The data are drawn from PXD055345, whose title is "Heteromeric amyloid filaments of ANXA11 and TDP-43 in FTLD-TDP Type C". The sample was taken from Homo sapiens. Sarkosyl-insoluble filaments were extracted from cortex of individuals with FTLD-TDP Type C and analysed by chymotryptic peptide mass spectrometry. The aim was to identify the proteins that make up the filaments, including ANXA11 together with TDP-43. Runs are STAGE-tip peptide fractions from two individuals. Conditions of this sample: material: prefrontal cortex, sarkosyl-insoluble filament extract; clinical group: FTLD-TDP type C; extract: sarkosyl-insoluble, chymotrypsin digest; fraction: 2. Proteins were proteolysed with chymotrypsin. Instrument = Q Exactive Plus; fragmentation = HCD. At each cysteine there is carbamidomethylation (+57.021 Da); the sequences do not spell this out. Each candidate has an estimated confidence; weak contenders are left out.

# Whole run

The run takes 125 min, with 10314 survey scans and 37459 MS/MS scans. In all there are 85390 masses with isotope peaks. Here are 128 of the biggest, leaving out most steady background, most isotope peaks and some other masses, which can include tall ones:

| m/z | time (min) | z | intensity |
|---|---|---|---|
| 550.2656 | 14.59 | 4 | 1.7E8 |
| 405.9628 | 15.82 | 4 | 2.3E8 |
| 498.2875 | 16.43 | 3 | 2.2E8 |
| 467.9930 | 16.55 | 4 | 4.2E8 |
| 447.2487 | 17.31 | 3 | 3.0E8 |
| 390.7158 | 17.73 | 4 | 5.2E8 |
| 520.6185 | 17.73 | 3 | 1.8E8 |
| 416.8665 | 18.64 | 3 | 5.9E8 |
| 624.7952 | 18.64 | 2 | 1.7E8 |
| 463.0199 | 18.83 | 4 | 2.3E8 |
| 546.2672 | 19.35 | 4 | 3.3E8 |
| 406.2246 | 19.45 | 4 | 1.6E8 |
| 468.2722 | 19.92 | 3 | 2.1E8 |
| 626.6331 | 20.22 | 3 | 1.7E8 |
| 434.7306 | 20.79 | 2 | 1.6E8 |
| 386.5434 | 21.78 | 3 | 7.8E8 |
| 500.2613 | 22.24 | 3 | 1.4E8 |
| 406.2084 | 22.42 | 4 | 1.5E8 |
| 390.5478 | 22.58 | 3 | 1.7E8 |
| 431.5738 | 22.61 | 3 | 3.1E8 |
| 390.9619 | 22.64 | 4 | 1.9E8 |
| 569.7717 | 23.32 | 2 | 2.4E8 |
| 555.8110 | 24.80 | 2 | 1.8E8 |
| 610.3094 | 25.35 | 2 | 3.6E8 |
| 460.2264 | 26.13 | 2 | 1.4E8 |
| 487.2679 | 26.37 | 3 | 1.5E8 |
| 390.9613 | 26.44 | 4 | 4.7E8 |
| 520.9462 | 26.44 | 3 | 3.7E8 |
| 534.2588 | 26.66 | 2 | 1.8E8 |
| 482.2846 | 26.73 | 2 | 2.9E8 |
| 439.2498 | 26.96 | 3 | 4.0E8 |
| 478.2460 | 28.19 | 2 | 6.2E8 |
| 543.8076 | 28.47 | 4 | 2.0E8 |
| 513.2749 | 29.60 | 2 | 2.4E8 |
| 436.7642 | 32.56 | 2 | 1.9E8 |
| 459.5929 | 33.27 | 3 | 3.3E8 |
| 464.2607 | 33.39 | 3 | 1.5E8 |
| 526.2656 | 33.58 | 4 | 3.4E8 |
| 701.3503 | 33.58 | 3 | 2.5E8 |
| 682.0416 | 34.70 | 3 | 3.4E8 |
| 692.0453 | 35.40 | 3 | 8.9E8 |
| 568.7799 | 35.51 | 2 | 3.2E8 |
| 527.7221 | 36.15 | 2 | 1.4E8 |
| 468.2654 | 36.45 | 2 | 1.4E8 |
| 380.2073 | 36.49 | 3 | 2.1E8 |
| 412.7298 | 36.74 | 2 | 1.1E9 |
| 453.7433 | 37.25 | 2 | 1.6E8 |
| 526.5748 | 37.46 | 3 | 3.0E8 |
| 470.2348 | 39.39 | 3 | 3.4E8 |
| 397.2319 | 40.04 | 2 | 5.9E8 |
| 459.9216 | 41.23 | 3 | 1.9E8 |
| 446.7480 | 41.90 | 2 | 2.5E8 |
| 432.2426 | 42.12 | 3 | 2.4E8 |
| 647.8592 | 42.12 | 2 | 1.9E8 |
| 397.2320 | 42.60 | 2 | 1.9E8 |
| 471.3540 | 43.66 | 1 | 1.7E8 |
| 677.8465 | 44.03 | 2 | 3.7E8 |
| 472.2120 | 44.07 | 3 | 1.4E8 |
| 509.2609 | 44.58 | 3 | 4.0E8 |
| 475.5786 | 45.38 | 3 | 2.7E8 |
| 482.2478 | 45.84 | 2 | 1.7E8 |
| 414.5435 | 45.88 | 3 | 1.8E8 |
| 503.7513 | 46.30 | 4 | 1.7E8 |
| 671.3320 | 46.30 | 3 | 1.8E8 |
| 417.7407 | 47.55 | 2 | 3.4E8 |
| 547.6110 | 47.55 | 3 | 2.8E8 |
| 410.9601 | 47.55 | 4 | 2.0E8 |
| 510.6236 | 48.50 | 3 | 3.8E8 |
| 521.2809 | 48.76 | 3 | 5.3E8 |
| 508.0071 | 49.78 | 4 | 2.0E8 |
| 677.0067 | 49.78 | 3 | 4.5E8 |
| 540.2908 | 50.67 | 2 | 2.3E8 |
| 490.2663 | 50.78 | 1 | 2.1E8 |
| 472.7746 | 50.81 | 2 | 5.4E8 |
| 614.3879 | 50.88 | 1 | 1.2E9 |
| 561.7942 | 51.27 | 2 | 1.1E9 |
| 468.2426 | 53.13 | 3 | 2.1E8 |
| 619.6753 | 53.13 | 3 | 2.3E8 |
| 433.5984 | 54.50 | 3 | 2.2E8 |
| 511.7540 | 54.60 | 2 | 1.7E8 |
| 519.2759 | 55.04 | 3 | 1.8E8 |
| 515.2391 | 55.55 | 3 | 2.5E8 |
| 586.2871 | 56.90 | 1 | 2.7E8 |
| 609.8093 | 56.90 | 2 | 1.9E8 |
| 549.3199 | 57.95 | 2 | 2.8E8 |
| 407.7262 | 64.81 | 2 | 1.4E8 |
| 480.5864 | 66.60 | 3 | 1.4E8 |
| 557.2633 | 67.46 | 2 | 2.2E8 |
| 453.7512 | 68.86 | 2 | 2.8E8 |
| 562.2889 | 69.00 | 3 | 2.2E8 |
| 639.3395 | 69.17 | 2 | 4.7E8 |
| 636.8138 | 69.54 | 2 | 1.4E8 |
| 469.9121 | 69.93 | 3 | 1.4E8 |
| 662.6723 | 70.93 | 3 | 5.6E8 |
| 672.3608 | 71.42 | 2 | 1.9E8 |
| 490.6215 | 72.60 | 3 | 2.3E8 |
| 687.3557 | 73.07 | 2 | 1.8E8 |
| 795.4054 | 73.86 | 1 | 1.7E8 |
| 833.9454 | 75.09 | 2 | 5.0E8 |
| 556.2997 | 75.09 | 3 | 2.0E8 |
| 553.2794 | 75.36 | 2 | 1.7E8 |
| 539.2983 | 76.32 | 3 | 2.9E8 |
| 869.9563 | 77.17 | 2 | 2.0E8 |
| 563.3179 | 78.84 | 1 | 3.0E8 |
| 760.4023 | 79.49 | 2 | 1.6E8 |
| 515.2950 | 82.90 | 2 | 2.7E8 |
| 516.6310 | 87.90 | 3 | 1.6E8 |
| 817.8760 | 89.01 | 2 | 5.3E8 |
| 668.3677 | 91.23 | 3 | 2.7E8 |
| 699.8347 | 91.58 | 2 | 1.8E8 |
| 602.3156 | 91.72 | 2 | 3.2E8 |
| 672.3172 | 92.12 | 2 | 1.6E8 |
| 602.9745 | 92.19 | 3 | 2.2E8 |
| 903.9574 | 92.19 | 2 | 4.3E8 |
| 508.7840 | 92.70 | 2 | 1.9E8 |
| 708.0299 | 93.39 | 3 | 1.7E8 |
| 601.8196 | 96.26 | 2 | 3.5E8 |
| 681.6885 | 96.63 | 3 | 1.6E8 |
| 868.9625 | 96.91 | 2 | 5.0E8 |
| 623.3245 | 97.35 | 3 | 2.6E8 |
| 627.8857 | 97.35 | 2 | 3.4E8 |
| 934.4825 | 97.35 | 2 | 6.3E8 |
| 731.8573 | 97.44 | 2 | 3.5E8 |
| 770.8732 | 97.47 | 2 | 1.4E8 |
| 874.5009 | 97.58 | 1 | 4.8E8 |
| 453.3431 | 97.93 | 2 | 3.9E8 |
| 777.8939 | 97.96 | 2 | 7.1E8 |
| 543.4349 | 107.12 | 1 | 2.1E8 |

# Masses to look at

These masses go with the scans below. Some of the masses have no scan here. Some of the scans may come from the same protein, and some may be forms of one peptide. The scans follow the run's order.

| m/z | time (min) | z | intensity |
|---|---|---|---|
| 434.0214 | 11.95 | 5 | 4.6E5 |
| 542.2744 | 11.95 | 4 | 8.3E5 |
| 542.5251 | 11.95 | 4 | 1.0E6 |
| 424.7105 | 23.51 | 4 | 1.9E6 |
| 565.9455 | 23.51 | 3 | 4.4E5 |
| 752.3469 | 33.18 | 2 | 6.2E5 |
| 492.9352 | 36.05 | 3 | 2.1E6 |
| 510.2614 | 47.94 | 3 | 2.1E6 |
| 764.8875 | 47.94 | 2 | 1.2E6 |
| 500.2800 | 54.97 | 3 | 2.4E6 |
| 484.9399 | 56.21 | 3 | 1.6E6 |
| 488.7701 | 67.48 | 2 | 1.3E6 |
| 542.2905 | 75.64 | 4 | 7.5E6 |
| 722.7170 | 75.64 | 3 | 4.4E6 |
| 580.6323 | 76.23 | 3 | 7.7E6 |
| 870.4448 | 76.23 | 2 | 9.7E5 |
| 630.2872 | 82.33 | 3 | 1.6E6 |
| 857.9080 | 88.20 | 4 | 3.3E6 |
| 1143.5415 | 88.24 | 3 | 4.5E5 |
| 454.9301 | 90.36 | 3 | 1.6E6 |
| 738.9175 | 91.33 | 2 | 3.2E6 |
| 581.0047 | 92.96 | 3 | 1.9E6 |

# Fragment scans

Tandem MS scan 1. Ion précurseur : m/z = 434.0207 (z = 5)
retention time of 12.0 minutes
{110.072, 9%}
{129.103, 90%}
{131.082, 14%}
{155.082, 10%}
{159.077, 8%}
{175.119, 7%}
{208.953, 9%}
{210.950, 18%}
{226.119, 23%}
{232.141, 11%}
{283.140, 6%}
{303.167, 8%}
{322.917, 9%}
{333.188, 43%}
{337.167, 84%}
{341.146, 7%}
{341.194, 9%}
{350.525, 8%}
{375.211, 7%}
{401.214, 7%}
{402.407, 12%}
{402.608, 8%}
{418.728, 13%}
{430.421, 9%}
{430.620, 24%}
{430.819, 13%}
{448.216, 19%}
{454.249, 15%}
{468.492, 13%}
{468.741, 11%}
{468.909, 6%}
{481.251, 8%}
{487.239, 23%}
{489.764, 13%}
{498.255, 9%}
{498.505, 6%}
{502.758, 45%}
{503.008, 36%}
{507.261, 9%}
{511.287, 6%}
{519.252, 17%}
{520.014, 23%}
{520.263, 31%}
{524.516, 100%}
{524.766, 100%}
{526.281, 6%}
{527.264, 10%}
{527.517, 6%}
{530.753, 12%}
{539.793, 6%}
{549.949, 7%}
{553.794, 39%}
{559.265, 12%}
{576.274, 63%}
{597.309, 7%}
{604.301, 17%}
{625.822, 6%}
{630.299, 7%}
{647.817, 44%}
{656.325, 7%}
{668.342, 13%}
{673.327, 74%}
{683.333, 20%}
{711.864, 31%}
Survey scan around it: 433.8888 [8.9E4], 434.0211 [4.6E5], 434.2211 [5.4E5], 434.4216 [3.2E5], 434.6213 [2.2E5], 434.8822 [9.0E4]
Peak annotations:
175.119  y1
232.141  y2
333.188  y3
448.216  y4
519.252  y5
576.274  y6
673.327  y7
337.167  y7²⁺
401.214  y8²⁺
487.239  y10²⁺
530.753  y11²⁺
559.265  y12²⁺
630.299  y14²⁺
402.407  y20⁵⁺
159.077  b2
454.249  b8²⁺
303.167  b8³⁺
489.764  b9²⁺
350.525  b10³⁺
553.794  b11²⁺
597.309  b12²⁺
625.822  b13²⁺
683.333  b14²⁺
549.949  b17³⁺
481.251  b9-NH3²⁺
131.082  a2
430.421  precursor-H2O⁵⁺
430.620  precursor-NH3⁵⁺
155.082  int(PG)
226.119  int(PGA)
341.146  int(PGAD)
110.072  immonium H
402.608  y20⁵⁺ isotope
430.819  precursor-NH3⁵⁺ isotope
Proposed sequence: ASHIRARDAAGSGDKPGADTGR (confidence 0.99)
From: Large ribosomal subunit protein mL53 (MRPL53, Q96EL3)

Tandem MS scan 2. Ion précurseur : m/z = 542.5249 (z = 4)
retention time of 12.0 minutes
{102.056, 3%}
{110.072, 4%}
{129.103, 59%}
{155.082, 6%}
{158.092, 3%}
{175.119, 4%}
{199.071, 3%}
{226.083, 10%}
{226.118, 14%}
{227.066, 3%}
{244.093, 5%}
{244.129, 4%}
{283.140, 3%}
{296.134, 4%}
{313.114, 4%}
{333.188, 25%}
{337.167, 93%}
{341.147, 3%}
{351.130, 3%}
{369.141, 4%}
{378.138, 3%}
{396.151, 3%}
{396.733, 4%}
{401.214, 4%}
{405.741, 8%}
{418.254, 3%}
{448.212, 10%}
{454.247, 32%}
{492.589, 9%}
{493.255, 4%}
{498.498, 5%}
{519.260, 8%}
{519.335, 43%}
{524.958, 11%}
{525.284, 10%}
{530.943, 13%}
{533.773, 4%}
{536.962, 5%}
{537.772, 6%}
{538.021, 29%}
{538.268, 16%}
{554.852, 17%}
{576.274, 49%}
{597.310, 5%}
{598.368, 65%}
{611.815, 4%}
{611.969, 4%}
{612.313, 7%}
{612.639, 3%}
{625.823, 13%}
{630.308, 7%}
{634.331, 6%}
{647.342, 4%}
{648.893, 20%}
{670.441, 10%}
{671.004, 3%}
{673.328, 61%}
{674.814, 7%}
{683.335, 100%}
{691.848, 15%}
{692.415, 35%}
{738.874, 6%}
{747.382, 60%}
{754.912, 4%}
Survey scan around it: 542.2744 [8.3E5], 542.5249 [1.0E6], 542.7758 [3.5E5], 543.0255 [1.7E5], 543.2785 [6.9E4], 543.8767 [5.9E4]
Peak annotations:
175.119  y1
333.188  y3
448.212  y4
576.274  y6
673.328  y7
337.167  y7²⁺
401.214  y8²⁺
630.308  y14²⁺
296.134  b3
396.733  b7²⁺
454.247  b8²⁺
525.284  b10²⁺
597.310  b12²⁺
625.823  b13²⁺
683.335  b14²⁺
747.382  b15²⁺
530.943  b16³⁺
611.969  b19³⁺
158.092  y1-NH3
738.874  b15-NH3²⁺
537.772  precursor-H2O⁴⁺
538.021  precursor-NH3⁴⁺
155.082  int(PG)
226.118  int(PGA)
244.093  int(GAD)
244.129  int(DK)
341.147  int(PGAD)
110.072  immonium H
538.268  precursor-NH3⁴⁺ isotope
Proposed sequence: ASHIRARDAAGSGDKPGADTGR isolated at M+1 (confidence 0.99)
From: Large ribosomal subunit protein mL53 (MRPL53, Q96EL3)

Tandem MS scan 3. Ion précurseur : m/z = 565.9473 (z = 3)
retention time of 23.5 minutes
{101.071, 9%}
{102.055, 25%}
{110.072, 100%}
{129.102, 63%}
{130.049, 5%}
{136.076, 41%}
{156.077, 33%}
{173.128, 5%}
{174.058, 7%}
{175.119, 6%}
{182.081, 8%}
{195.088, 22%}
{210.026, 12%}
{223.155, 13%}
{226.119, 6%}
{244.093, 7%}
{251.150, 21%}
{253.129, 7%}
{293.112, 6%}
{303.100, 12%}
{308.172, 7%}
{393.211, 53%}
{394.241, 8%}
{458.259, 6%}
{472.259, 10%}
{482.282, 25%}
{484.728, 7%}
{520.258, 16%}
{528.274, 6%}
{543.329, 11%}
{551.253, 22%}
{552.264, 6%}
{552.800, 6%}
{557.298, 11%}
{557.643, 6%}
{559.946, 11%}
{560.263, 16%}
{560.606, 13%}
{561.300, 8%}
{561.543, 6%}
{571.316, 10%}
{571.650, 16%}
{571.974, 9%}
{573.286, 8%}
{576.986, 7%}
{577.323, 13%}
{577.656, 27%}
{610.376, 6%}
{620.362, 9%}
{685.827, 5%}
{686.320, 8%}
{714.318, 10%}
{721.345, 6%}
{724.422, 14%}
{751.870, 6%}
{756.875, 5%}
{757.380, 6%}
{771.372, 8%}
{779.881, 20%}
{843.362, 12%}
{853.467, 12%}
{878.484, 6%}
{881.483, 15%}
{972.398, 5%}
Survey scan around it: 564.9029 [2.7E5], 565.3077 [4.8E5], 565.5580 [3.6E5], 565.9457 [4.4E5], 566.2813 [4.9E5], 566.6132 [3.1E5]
Peak annotations:
156.077  y1
482.282  y4
610.376  y5
724.422  y6
853.467  y7
573.286  y9²⁺
779.881  y13²⁺
520.258  y13³⁺
195.088  b2
308.172  b3
551.253  b5
714.318  b6
843.362  b7
972.398  b8
721.345  b12²⁺
685.827  y11-H2O²⁺
686.320  y11-NH3²⁺
771.372  y13-NH3²⁺
559.946  precursor-H2O³⁺
560.263  precursor-NH3³⁺
244.093  int(QD)
293.112  int(YE)
101.071  immonium Q
102.055  immonium E
110.072  immonium H
136.076  immonium Y
Proposed sequence: HGIQDYEENKARVH (confidence 0.90)
From: Phytanoyl-CoA dioxygenase, peroxisomal (PHYH, O14832)

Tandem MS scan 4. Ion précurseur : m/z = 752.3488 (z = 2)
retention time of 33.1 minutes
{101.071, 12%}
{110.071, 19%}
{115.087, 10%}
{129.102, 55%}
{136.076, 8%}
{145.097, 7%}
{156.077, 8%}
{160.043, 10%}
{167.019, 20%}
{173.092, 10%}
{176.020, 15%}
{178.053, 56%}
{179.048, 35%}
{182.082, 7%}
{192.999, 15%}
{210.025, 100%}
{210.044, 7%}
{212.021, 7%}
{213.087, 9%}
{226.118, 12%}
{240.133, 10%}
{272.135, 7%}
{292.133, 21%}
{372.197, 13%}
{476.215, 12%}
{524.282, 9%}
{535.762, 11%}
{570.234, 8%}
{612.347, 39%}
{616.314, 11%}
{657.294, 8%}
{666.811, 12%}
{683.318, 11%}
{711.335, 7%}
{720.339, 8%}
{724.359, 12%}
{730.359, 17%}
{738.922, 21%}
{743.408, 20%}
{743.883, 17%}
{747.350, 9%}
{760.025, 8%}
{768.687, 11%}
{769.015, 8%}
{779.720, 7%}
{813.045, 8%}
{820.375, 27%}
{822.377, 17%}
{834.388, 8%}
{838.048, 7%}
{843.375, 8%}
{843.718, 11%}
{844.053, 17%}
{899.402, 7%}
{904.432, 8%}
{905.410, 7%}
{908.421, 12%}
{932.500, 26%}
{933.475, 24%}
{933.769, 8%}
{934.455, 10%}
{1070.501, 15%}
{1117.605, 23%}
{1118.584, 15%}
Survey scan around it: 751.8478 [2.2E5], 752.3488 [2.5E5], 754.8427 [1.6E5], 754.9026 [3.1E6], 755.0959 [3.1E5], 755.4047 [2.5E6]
Peak annotations:
292.133  y2
820.375  y7
535.762  y9²⁺
173.092  b2
570.234  b5
683.318  b6
657.294  y11-NH3²⁺
145.097  a2
110.071  immonium H
Proposed sequence: TAMEHISRNNGCL isolated at M+1 (confidence 0.75); else something unlisted (confidence 0.25)
From: Phytanoyl-CoA dioxygenase, peroxisomal (PHYH, O14832), if the peptide is right

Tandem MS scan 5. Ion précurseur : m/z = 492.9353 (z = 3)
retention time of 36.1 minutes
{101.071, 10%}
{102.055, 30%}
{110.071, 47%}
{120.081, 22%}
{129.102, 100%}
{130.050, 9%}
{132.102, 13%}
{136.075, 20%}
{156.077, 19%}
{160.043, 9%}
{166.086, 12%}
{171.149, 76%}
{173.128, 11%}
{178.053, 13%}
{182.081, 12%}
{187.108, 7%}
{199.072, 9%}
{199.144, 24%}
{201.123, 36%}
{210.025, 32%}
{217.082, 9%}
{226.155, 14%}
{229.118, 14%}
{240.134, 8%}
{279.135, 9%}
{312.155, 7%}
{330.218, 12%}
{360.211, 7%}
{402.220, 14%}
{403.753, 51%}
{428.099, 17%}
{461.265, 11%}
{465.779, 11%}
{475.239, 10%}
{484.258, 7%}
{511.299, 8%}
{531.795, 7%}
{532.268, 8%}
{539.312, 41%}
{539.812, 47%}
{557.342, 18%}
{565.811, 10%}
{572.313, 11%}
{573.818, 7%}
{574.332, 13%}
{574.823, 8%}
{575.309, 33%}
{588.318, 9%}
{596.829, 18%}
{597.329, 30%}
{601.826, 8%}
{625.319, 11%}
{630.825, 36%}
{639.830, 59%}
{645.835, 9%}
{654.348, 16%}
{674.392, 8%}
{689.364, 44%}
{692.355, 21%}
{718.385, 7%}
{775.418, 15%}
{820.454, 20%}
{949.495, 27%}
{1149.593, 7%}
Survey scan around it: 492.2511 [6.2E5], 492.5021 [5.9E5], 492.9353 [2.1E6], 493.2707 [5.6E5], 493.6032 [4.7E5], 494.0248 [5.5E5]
Peak annotations:
132.102  y1
692.355  y6
820.454  y7
949.495  y8
531.795  y9²⁺
575.309  y10²⁺
639.830  y11²⁺
689.364  y12²⁺
199.144  b2
402.220  y7-NH3²⁺
630.825  y11-H2O²⁺
171.149  a2
102.055  immonium E
Proposed sequence: VVESIEKSRESTL (confidence 0.99)
From: Rho GTPase-activating protein 35 (ARHGAP35, Q9NRY4)

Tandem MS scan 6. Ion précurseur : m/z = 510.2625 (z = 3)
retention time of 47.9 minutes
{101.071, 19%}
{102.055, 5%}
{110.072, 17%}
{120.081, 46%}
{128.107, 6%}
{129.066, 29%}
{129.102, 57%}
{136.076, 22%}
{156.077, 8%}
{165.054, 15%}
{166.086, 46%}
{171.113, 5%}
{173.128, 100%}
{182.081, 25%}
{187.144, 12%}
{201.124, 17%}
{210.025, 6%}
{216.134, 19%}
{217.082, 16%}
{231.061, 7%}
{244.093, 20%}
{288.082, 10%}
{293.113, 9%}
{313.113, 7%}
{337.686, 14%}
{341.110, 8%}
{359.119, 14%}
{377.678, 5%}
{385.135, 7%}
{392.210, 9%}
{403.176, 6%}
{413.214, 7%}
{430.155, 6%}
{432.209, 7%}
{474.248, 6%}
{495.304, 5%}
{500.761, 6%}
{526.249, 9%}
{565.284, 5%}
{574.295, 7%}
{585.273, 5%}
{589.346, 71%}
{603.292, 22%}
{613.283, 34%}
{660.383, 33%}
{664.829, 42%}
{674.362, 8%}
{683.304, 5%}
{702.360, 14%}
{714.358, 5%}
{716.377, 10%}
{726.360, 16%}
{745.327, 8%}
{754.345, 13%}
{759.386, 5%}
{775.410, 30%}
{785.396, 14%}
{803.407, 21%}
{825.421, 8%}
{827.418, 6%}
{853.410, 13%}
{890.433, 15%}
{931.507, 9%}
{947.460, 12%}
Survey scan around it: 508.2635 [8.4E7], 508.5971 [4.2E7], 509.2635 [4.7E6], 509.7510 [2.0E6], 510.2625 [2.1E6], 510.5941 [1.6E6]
Peak annotations:
182.081  y1
526.249  y4
613.283  y5
726.360  y6
827.418  y7
664.829  y11²⁺
714.358  y12²⁺
201.124  b2
603.292  b5
702.360  b6
803.407  b7
293.113  y2-H2O
785.396  b7-H2O
173.128  a2
674.362  a6
775.410  a7
403.176  int(MRD)
432.209  int(SKSE)
102.055  immonium E
136.076  immonium Y
Proposed sequence: TVMRDVTISKSEY (confidence 0.99)
From: Phytanoyl-CoA dioxygenase, peroxisomal (PHYH, O14832)

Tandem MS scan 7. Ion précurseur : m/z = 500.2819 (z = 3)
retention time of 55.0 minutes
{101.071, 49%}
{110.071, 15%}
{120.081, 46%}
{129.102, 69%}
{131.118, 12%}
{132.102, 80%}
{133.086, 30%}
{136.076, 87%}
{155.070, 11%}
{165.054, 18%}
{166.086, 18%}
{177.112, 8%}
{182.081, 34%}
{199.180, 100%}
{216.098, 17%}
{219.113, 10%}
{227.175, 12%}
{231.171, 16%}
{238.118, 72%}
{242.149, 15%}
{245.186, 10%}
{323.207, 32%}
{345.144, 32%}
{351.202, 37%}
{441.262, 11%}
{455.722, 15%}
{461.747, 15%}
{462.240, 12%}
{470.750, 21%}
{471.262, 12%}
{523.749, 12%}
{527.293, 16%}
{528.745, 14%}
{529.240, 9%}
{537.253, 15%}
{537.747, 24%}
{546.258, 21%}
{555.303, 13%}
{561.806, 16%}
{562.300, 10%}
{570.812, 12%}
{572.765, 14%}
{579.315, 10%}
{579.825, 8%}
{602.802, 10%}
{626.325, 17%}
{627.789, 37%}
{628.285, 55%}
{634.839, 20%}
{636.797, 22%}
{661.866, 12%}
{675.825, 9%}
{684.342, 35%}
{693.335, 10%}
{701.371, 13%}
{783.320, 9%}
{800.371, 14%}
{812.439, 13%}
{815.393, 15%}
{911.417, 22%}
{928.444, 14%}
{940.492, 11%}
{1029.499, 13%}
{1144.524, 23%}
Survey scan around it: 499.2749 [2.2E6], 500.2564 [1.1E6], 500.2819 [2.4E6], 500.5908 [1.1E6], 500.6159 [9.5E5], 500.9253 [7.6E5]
Peak annotations:
132.102  y1
231.171  y2
441.262  b4
555.303  b5
684.342  b6
812.439  b7
940.492  b8
470.750  b8²⁺
527.293  b9²⁺
570.812  b10²⁺
634.839  b11²⁺
461.747  b8-H2O²⁺
462.240  b8-NH3²⁺
561.806  b10-H2O²⁺
562.300  b10-NH3²⁺
626.325  b11-NH3²⁺
101.071  immonium Q
Proposed sequence: GRNINEKQISQVL (confidence 0.99)
From: Rho GTPase-activating protein 35 (ARHGAP35, Q9NRY4)

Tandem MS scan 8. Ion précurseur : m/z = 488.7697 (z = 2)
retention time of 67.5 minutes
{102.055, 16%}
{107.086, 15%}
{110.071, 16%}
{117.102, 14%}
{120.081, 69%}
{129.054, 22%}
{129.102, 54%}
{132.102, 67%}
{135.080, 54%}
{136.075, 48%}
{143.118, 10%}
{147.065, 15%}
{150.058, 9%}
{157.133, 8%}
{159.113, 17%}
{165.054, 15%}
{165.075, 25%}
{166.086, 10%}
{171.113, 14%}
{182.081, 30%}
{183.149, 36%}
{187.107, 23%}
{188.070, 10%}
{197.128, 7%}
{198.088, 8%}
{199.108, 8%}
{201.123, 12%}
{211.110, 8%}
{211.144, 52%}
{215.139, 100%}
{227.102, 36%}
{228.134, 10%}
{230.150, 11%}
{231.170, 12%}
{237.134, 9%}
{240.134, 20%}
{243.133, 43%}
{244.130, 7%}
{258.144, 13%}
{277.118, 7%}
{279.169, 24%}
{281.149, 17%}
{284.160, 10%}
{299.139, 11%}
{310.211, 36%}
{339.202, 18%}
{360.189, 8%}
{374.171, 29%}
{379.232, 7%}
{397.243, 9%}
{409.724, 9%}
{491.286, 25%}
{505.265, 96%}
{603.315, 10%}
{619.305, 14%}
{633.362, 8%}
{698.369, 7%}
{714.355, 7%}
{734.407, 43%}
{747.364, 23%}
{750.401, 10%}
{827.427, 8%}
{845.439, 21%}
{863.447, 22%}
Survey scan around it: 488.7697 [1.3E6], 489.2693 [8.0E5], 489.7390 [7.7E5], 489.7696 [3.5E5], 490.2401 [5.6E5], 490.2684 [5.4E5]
Peak annotations:
132.102  y1
279.169  y2
505.265  y4
633.362  y5
734.407  y6
863.447  y7
243.133  b2
698.369  b6
845.439  b7
827.427  b7-H2O
215.139  a2
374.171  int(PEF)
102.055  immonium E
120.081  immonium F
Proposed sequence: LETKPEFL (confidence 0.98)
From: Rho GTPase-activating protein 35 (ARHGAP35, Q9NRY4)

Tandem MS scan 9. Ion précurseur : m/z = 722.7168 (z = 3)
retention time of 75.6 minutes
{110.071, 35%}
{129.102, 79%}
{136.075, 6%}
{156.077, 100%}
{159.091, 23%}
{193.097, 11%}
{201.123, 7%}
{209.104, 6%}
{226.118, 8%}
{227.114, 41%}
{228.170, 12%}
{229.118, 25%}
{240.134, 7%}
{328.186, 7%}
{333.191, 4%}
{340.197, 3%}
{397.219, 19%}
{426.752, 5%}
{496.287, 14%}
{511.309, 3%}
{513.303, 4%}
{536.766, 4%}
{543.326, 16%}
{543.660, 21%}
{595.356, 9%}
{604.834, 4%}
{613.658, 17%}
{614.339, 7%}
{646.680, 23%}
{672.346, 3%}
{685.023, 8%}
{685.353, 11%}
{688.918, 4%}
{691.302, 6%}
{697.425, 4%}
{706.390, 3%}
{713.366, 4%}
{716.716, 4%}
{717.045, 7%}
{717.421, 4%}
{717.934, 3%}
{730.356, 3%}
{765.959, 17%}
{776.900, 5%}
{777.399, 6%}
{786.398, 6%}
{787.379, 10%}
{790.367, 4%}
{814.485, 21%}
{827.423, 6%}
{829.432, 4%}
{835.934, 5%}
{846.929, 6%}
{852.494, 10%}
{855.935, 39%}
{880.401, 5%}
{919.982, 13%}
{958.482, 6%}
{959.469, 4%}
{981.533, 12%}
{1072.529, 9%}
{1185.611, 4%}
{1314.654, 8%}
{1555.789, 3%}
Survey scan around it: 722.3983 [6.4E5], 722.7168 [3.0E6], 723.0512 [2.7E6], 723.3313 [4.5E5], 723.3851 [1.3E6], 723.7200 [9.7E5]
Peak annotations:
156.077  y1
227.114  y2
340.197  y3
397.219  y4
496.287  y5
595.356  y6
852.494  y8
426.752  y8²⁺
981.533  y9
604.834  y11²⁺
776.900  y14²⁺
827.423  y15²⁺
855.935  y16²⁺
919.982  y17²⁺
613.658  y17³⁺
646.680  y18³⁺
685.023  y19³⁺
229.118  b2
328.186  b3
513.303  b5
829.432  b8
958.482  b9
1072.529  b10
536.766  b10²⁺
1185.611  b11
1314.654  b12
786.398  b14²⁺
835.934  b15²⁺
209.104  y2-H2O
706.390  y7-H2O
846.929  y16-H2O²⁺
713.366  b13-NH3²⁺
777.399  b14-H2O²⁺
201.123  a2
716.716  precursor-H2O³⁺
717.045  precursor-NH3³⁺
228.170  int(VK)
110.071  immonium H
685.353  y19³⁺ isotope
Proposed sequence: IDVKGTSQENIEKEVVGIAH (confidence 0.99)
From: Phytanoyl-CoA dioxygenase, peroxisomal (PHYH, O14832)

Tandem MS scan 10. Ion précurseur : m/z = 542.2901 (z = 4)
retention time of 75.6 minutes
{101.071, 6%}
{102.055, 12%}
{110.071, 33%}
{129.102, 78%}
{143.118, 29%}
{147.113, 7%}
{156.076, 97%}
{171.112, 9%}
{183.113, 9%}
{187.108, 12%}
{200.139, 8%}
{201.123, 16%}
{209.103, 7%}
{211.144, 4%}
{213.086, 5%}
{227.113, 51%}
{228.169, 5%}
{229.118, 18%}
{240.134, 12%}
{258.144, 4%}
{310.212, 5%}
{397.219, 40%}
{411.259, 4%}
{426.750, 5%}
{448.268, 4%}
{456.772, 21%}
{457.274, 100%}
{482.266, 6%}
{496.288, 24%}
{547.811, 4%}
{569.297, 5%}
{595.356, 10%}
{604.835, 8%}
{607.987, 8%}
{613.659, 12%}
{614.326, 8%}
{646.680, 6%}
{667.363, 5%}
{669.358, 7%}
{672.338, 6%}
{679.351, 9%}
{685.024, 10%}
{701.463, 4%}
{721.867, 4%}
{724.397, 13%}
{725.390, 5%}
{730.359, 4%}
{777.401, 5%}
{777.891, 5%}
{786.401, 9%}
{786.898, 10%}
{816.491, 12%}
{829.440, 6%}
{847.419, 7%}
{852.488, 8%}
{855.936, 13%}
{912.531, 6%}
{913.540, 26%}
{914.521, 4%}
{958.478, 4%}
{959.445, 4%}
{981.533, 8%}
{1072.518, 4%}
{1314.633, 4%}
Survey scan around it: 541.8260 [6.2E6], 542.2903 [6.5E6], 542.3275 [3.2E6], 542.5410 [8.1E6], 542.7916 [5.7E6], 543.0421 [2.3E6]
The same neutral mass as scan 9, at another charge and at about the same time. The peaks in common include scan 9's y8, y8²⁺, y9, y11²⁺, y16²⁺, y17³⁺, y18³⁺ and y19³⁺.
Peak annotations:
156.076  y1
227.113  y2
397.219  y4
496.288  y5
595.356  y6
724.397  y7
852.488  y8
426.750  y8²⁺
981.533  y9
547.811  y10²⁺
604.835  y11²⁺
669.358  y12²⁺
855.936  y16²⁺
613.659  y17³⁺
646.680  y18³⁺
685.024  y19³⁺
229.118  b2
829.440  b8
958.478  b9
1072.518  b10
786.401  b14²⁺
209.103  y2-H2O
482.266  y9-H2O²⁺
847.419  y16-NH3²⁺
777.401  b14-H2O²⁺
777.891  b14-NH3²⁺
201.123  a2
143.118  int(GI-CO)
171.112  int(GI)
228.169  int(VK)
240.134  int(EK-H2O)
258.144  int(EK)
101.071  immonium Q
102.055  immonium E
110.071  immonium H
786.898  b14²⁺ isotope
Proposed sequence: IDVKGTSQENIEKEVVGIAH (confidence 0.99)
From: Phytanoyl-CoA dioxygenase, peroxisomal (PHYH, O14832)

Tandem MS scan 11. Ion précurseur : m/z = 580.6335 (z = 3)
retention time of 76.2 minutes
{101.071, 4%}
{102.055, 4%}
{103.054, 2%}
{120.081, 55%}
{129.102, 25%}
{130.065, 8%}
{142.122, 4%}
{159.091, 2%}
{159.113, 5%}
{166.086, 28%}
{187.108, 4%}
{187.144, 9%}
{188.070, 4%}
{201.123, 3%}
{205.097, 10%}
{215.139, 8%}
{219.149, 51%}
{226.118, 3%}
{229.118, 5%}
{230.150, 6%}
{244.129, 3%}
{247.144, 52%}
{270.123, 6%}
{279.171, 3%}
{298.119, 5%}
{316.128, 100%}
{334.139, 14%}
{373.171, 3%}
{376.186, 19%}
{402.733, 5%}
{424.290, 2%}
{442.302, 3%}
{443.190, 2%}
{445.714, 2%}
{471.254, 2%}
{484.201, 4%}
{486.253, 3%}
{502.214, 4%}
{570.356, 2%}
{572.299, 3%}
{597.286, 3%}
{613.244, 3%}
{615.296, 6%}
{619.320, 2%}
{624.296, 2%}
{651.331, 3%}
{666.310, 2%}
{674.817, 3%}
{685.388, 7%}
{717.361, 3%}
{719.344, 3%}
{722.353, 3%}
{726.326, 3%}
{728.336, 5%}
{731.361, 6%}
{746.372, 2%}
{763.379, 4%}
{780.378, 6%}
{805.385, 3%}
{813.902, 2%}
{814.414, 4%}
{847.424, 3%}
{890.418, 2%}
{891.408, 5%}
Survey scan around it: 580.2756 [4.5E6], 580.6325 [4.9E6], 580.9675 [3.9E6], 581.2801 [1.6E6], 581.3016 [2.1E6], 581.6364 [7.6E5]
Peak annotations:
166.086  y1
279.171  y2
651.331  y5
780.378  y6
763.379  y12²⁺
813.902  y13²⁺
215.139  b2
442.302  b4
570.356  b5
685.388  b6
731.361  b12²⁺
890.418  y7-H2O
891.408  y7-NH3
445.714  y7-H2O²⁺
805.385  y13-NH3²⁺
424.290  b4-H2O
722.353  b12-H2O²⁺
187.144  a2
373.171  int(EDK)
471.254  int(KVQD)
486.253  int(DKEL)
502.214  int(EDKE)
101.071  immonium Q
102.055  immonium E
120.081  immonium F
Proposed sequence: ITKVQDFQEDKELF (confidence 0.99)
From: Phytanoyl-CoA dioxygenase, peroxisomal (PHYH, O14832)

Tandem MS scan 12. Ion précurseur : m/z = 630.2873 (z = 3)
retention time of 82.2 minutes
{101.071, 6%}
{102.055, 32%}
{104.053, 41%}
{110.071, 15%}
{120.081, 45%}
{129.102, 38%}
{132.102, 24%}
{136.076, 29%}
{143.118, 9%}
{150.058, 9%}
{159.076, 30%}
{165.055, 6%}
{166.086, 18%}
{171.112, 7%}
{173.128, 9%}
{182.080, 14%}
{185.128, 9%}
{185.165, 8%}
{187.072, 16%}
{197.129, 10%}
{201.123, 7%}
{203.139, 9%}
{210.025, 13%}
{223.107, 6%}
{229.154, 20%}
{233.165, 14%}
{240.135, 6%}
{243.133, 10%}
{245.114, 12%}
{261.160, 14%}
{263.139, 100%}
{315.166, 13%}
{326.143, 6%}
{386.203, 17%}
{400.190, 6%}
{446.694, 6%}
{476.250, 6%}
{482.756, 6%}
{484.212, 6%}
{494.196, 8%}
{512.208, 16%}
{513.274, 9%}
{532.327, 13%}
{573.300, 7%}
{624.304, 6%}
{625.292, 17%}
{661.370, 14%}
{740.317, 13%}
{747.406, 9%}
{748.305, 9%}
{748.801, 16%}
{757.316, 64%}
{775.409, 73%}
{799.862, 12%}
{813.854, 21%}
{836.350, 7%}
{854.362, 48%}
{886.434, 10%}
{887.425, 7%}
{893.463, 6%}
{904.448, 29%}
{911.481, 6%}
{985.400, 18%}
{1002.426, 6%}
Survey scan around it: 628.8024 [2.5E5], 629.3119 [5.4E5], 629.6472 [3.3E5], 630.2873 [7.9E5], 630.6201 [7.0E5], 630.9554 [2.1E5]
Peak annotations:
166.086  y1
263.139  y2
532.327  y4
661.370  y5
775.409  y6
904.448  y7
887.425  y15²⁺
187.072  b2
512.208  b5
625.292  b6
740.317  b7
854.362  b8
985.400  b9
757.316  b13²⁺
813.854  b14²⁺
886.434  y7-H2O
494.196  b5-H2O
836.350  b8-H2O
748.305  b13-H2O²⁺
748.801  b13-NH3²⁺
159.076  a2
484.212  a5
326.143  int(TSH)
400.190  int(NER)
513.274  int(NERI)
102.055  immonium E
104.053  immonium M
110.071  immonium H
120.081  immonium F
Proposed sequence: DATSHIDNMENERIPF (confidence 0.99)
From: Rho GTPase-activating protein 35 (ARHGAP35, Q9NRY4)

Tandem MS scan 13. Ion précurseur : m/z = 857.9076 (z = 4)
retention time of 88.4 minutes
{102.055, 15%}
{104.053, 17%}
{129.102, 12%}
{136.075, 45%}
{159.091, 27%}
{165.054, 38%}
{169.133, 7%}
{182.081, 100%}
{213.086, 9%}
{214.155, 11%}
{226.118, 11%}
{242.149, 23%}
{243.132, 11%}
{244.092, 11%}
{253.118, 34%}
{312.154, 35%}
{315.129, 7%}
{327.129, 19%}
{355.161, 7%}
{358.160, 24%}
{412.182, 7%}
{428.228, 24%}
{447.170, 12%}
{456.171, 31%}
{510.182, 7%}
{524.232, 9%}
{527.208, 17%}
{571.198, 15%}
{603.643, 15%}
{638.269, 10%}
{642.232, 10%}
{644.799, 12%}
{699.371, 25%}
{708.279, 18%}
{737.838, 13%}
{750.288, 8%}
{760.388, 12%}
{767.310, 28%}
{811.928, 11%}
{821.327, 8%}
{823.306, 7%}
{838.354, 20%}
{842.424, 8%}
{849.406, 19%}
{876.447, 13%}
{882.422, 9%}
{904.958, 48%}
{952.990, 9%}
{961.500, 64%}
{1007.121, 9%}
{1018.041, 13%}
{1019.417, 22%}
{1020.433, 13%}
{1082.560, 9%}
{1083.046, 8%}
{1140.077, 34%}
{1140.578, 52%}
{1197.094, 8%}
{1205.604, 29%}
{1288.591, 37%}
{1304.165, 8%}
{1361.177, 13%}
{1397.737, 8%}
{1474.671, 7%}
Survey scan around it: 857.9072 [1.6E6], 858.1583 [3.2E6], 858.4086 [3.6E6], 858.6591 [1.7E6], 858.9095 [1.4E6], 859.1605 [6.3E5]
Peak annotations:
182.081  y1
253.118  y2
708.279  y6
823.306  y7
1397.737  b13
699.371  b13²⁺
811.928  b15²⁺
876.447  b16²⁺
904.958  b17²⁺
603.643  b17³⁺
961.500  b18²⁺
1018.041  b19²⁺
1082.560  b20²⁺
1140.077  b21²⁺
760.388  b21³⁺
1205.604  b22²⁺
1361.177  b25²⁺
952.990  b18-NH3²⁺
1197.094  b22-NH3²⁺
213.086  int(DP)
214.155  int(QL-CO)
226.118  int(PQ)
242.149  int(QL)
243.132  int(LE)
244.092  int(DQ)
312.154  int(PVD)
315.129  int(QEG)
327.129  int(PDN)
355.161  int(PQE)
358.160  int(LED)
412.182  int(PQEG)
456.171  int(PDNE)
524.232  int(PVDPD)
527.208  int(PDNEA)
102.055  immonium E
104.053  immonium M
136.075  immonium Y
1140.578  b21²⁺ isotope
Proposed sequence: VKKDQLGKNEEGAPQEGILEDMPVDPDNEAY (confidence 0.90)
From: Alpha-synuclein (SNCA, P37840)

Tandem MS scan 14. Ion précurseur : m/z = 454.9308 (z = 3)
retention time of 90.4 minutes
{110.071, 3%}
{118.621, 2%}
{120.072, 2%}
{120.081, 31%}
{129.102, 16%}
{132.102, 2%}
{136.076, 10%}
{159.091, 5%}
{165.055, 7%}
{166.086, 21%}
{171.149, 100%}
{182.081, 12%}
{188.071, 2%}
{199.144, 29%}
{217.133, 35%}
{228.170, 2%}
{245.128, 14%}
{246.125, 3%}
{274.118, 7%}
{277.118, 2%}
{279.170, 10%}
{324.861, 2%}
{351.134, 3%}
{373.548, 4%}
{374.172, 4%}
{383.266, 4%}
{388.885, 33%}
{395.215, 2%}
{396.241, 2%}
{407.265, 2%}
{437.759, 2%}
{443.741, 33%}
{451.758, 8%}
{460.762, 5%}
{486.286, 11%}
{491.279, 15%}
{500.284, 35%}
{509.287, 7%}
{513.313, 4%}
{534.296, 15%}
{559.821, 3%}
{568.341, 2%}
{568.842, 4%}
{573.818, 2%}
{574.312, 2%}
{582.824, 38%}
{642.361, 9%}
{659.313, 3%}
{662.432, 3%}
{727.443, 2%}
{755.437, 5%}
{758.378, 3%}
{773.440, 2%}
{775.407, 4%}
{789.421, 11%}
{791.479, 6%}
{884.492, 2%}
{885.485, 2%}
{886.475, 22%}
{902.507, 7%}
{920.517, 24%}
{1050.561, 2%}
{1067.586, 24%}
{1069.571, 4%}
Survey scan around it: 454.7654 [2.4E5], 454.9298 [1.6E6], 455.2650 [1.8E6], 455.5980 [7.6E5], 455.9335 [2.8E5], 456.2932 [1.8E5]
Peak annotations:
166.086  y1
279.170  y2
407.265  y3
662.432  y5
791.479  y6
396.241  y6²⁺
920.517  y7
460.762  y7²⁺
1067.586  y8
534.296  y8²⁺
582.824  y9²⁺
388.885  y9³⁺
199.144  b2
902.507  y7-H2O
451.758  y7-H2O²⁺
1050.561  y8-NH3
573.818  y9-H2O²⁺
574.312  y9-NH3²⁺
171.149  a2
217.133  int(PF-CO)
228.170  int(VK)
245.128  int(PF)
277.118  int(FE)
374.172  int(PFE)
513.313  int(ERVK)
659.313  int(PFEER)
758.378  int(PFEERV)
120.081  immonium F
Proposed sequence: VVPFEERVKIF (confidence 0.99)
From: Ubiquitin-protein ligase E3C (UBE3C, Q15386)

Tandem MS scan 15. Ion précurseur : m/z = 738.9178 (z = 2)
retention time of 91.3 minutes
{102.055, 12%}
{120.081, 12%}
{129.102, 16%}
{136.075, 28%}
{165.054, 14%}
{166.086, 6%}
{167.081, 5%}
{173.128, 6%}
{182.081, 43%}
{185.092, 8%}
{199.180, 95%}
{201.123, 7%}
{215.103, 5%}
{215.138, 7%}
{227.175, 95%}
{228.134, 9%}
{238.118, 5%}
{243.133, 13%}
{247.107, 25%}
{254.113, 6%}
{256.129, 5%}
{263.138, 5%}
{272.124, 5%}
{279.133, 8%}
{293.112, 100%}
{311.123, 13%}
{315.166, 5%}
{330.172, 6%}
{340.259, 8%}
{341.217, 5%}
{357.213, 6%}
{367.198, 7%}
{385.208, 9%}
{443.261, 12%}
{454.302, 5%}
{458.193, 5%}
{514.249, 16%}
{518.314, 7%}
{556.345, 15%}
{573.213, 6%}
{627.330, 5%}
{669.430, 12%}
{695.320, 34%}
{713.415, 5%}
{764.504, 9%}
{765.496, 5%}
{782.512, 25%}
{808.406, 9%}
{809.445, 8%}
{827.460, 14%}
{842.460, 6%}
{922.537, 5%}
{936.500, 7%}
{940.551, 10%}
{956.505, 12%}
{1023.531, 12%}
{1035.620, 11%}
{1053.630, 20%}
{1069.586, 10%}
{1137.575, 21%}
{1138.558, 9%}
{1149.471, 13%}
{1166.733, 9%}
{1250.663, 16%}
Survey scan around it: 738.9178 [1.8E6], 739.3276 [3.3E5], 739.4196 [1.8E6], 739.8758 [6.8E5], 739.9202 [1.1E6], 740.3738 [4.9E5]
Peak annotations:
182.081  y1
311.123  y2
695.320  y6
808.406  y7
936.500  y8
1023.531  y9
1137.575  y10
1250.663  y11
227.175  b2
340.259  b3
454.302  b4
669.430  b6
782.512  b7
1053.630  b10
293.112  y2-H2O
764.504  b7-H2O
1035.620  b10-H2O
518.314  b10-H2O²⁺
199.180  a2
167.081  int(PS-H2O)
173.128  int(SI-CO)
185.092  int(PS)
201.123  int(SI)
215.138  int(IE-CO)
228.134  int(IN)
243.133  int(IE)
254.113  int(PSS-H2O)
272.124  int(PSS)
315.166  int(INS)
341.217  int(LIN)
385.208  int(LPSS)
443.261  int(INSK)
514.249  int(PSSIE)
102.055  immonium E
136.075  immonium Y
Proposed sequence: LLINSKLPSSIEY (confidence 0.99)
From: Ubiquitin-protein ligase E3C (UBE3C, Q15386)

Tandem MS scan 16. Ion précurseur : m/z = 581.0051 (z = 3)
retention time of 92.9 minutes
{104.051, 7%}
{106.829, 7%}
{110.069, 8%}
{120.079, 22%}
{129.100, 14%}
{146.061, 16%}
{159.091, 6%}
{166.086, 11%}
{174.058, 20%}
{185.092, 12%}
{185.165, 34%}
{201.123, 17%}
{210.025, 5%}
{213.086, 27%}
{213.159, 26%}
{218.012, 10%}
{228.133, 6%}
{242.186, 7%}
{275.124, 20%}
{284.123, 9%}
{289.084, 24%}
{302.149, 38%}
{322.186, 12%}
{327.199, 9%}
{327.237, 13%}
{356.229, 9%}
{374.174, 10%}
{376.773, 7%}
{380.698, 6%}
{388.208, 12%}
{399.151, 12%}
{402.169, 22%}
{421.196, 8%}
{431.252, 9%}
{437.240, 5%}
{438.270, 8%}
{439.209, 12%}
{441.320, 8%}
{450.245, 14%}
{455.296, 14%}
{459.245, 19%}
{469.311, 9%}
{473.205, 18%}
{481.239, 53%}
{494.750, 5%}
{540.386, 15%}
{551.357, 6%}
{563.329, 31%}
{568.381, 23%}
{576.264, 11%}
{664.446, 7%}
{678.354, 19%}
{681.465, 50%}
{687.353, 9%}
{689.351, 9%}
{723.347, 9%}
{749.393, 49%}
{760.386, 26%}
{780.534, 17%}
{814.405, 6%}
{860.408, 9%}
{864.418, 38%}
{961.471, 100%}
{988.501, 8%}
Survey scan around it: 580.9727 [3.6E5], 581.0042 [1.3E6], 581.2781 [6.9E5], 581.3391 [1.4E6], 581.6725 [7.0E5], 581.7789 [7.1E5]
Peak annotations:
166.086  y1
322.186  y2
450.245  y3
563.329  y4
678.354  y5
749.393  y6
864.418  y7
961.471  y8
481.239  y8²⁺
213.159  b2
568.381  b5
681.465  b6
780.534  b7
551.357  b5-NH3
185.165  a2
540.386  a5
185.092  int(PD-CO)
213.086  int(PD)
228.133  int(NL)
242.186  int(IK)
284.123  int(PDA)
327.199  int(NLV)
356.229  int(IKN)
399.151  int(PDAD)
455.296  int(VIKN)
469.311  int(IKNL)
120.079  immonium F
Proposed sequence: LVIKNLVPDADIQRF (confidence 0.99)
From: Phytanoyl-CoA dioxygenase, peroxisomal (PHYH, O14832)

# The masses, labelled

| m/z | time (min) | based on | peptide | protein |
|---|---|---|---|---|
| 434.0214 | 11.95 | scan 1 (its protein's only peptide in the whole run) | ASHIRARDAAGSGDKPGADTGR | MRPL53 (rests on one peptide) |
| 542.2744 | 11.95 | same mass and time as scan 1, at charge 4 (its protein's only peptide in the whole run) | ASHIRARDAAGSGDKPGADTGR | MRPL53 (rests on one peptide) |
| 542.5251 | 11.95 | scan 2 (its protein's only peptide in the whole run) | ASHIRARDAAGSGDKPGADTGR isolated at M+1 | MRPL53 (rests on one peptide) |
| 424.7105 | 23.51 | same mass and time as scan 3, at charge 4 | HGIQDYEENKARVH | PHYH |
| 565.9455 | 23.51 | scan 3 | HGIQDYEENKARVH | PHYH |
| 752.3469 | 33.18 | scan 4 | TAMEHISRNNGCL isolated at M+1 (uncertain) | PHYH, if the peptide is right |
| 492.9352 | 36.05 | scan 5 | VVESIEKSRESTL | ARHGAP35 |
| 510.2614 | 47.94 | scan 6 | TVMRDVTISKSEY | PHYH |
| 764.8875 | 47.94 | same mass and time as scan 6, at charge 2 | TVMRDVTISKSEY | PHYH |
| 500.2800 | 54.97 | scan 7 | GRNINEKQISQVL | ARHGAP35 |
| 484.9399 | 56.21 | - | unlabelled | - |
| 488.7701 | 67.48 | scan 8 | LETKPEFL | ARHGAP35 |
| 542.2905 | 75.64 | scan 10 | IDVKGTSQENIEKEVVGIAH | PHYH |
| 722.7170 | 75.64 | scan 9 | IDVKGTSQENIEKEVVGIAH | PHYH |
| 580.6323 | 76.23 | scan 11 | ITKVQDFQEDKELF | PHYH |
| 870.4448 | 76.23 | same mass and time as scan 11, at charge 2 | ITKVQDFQEDKELF | PHYH |
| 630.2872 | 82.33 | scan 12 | DATSHIDNMENERIPF | ARHGAP35 |
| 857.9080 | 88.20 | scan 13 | VKKDQLGKNEEGAPQEGILEDMPVDPDNEAY | SNCA |
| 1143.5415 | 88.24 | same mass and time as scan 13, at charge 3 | VKKDQLGKNEEGAPQEGILEDMPVDPDNEAY | SNCA |
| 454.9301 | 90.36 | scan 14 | VVPFEERVKIF | UBE3C |
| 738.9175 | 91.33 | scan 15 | LLINSKLPSSIEY | UBE3C |
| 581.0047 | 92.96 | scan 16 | LVIKNLVPDADIQRF | PHYH |

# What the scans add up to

- Scans 3, 6, 9, 10, 11 and 16: 5 peptides of Phytanoyl-CoA dioxygenase, peroxisomal (PHYH, O14832). These scans cover residues 67-81, 99-111, 118-131, 234-247 and 290-309 of its 338 residues. Scan 4 may belong here too.
- Scans 5, 7, 8 and 12: 4 peptides of Rho GTPase-activating protein 35 (ARHGAP35, Q9NRY4). These scans cover residues 370-377, 389-404, 674-686 and 743-755 of its 1499 residues.
- Scans 14 and 15: 2 peptides of Ubiquitin-protein ligase E3C (UBE3C, Q15386). These scans cover residues 213-225 and 692-702 of its 1083 residues.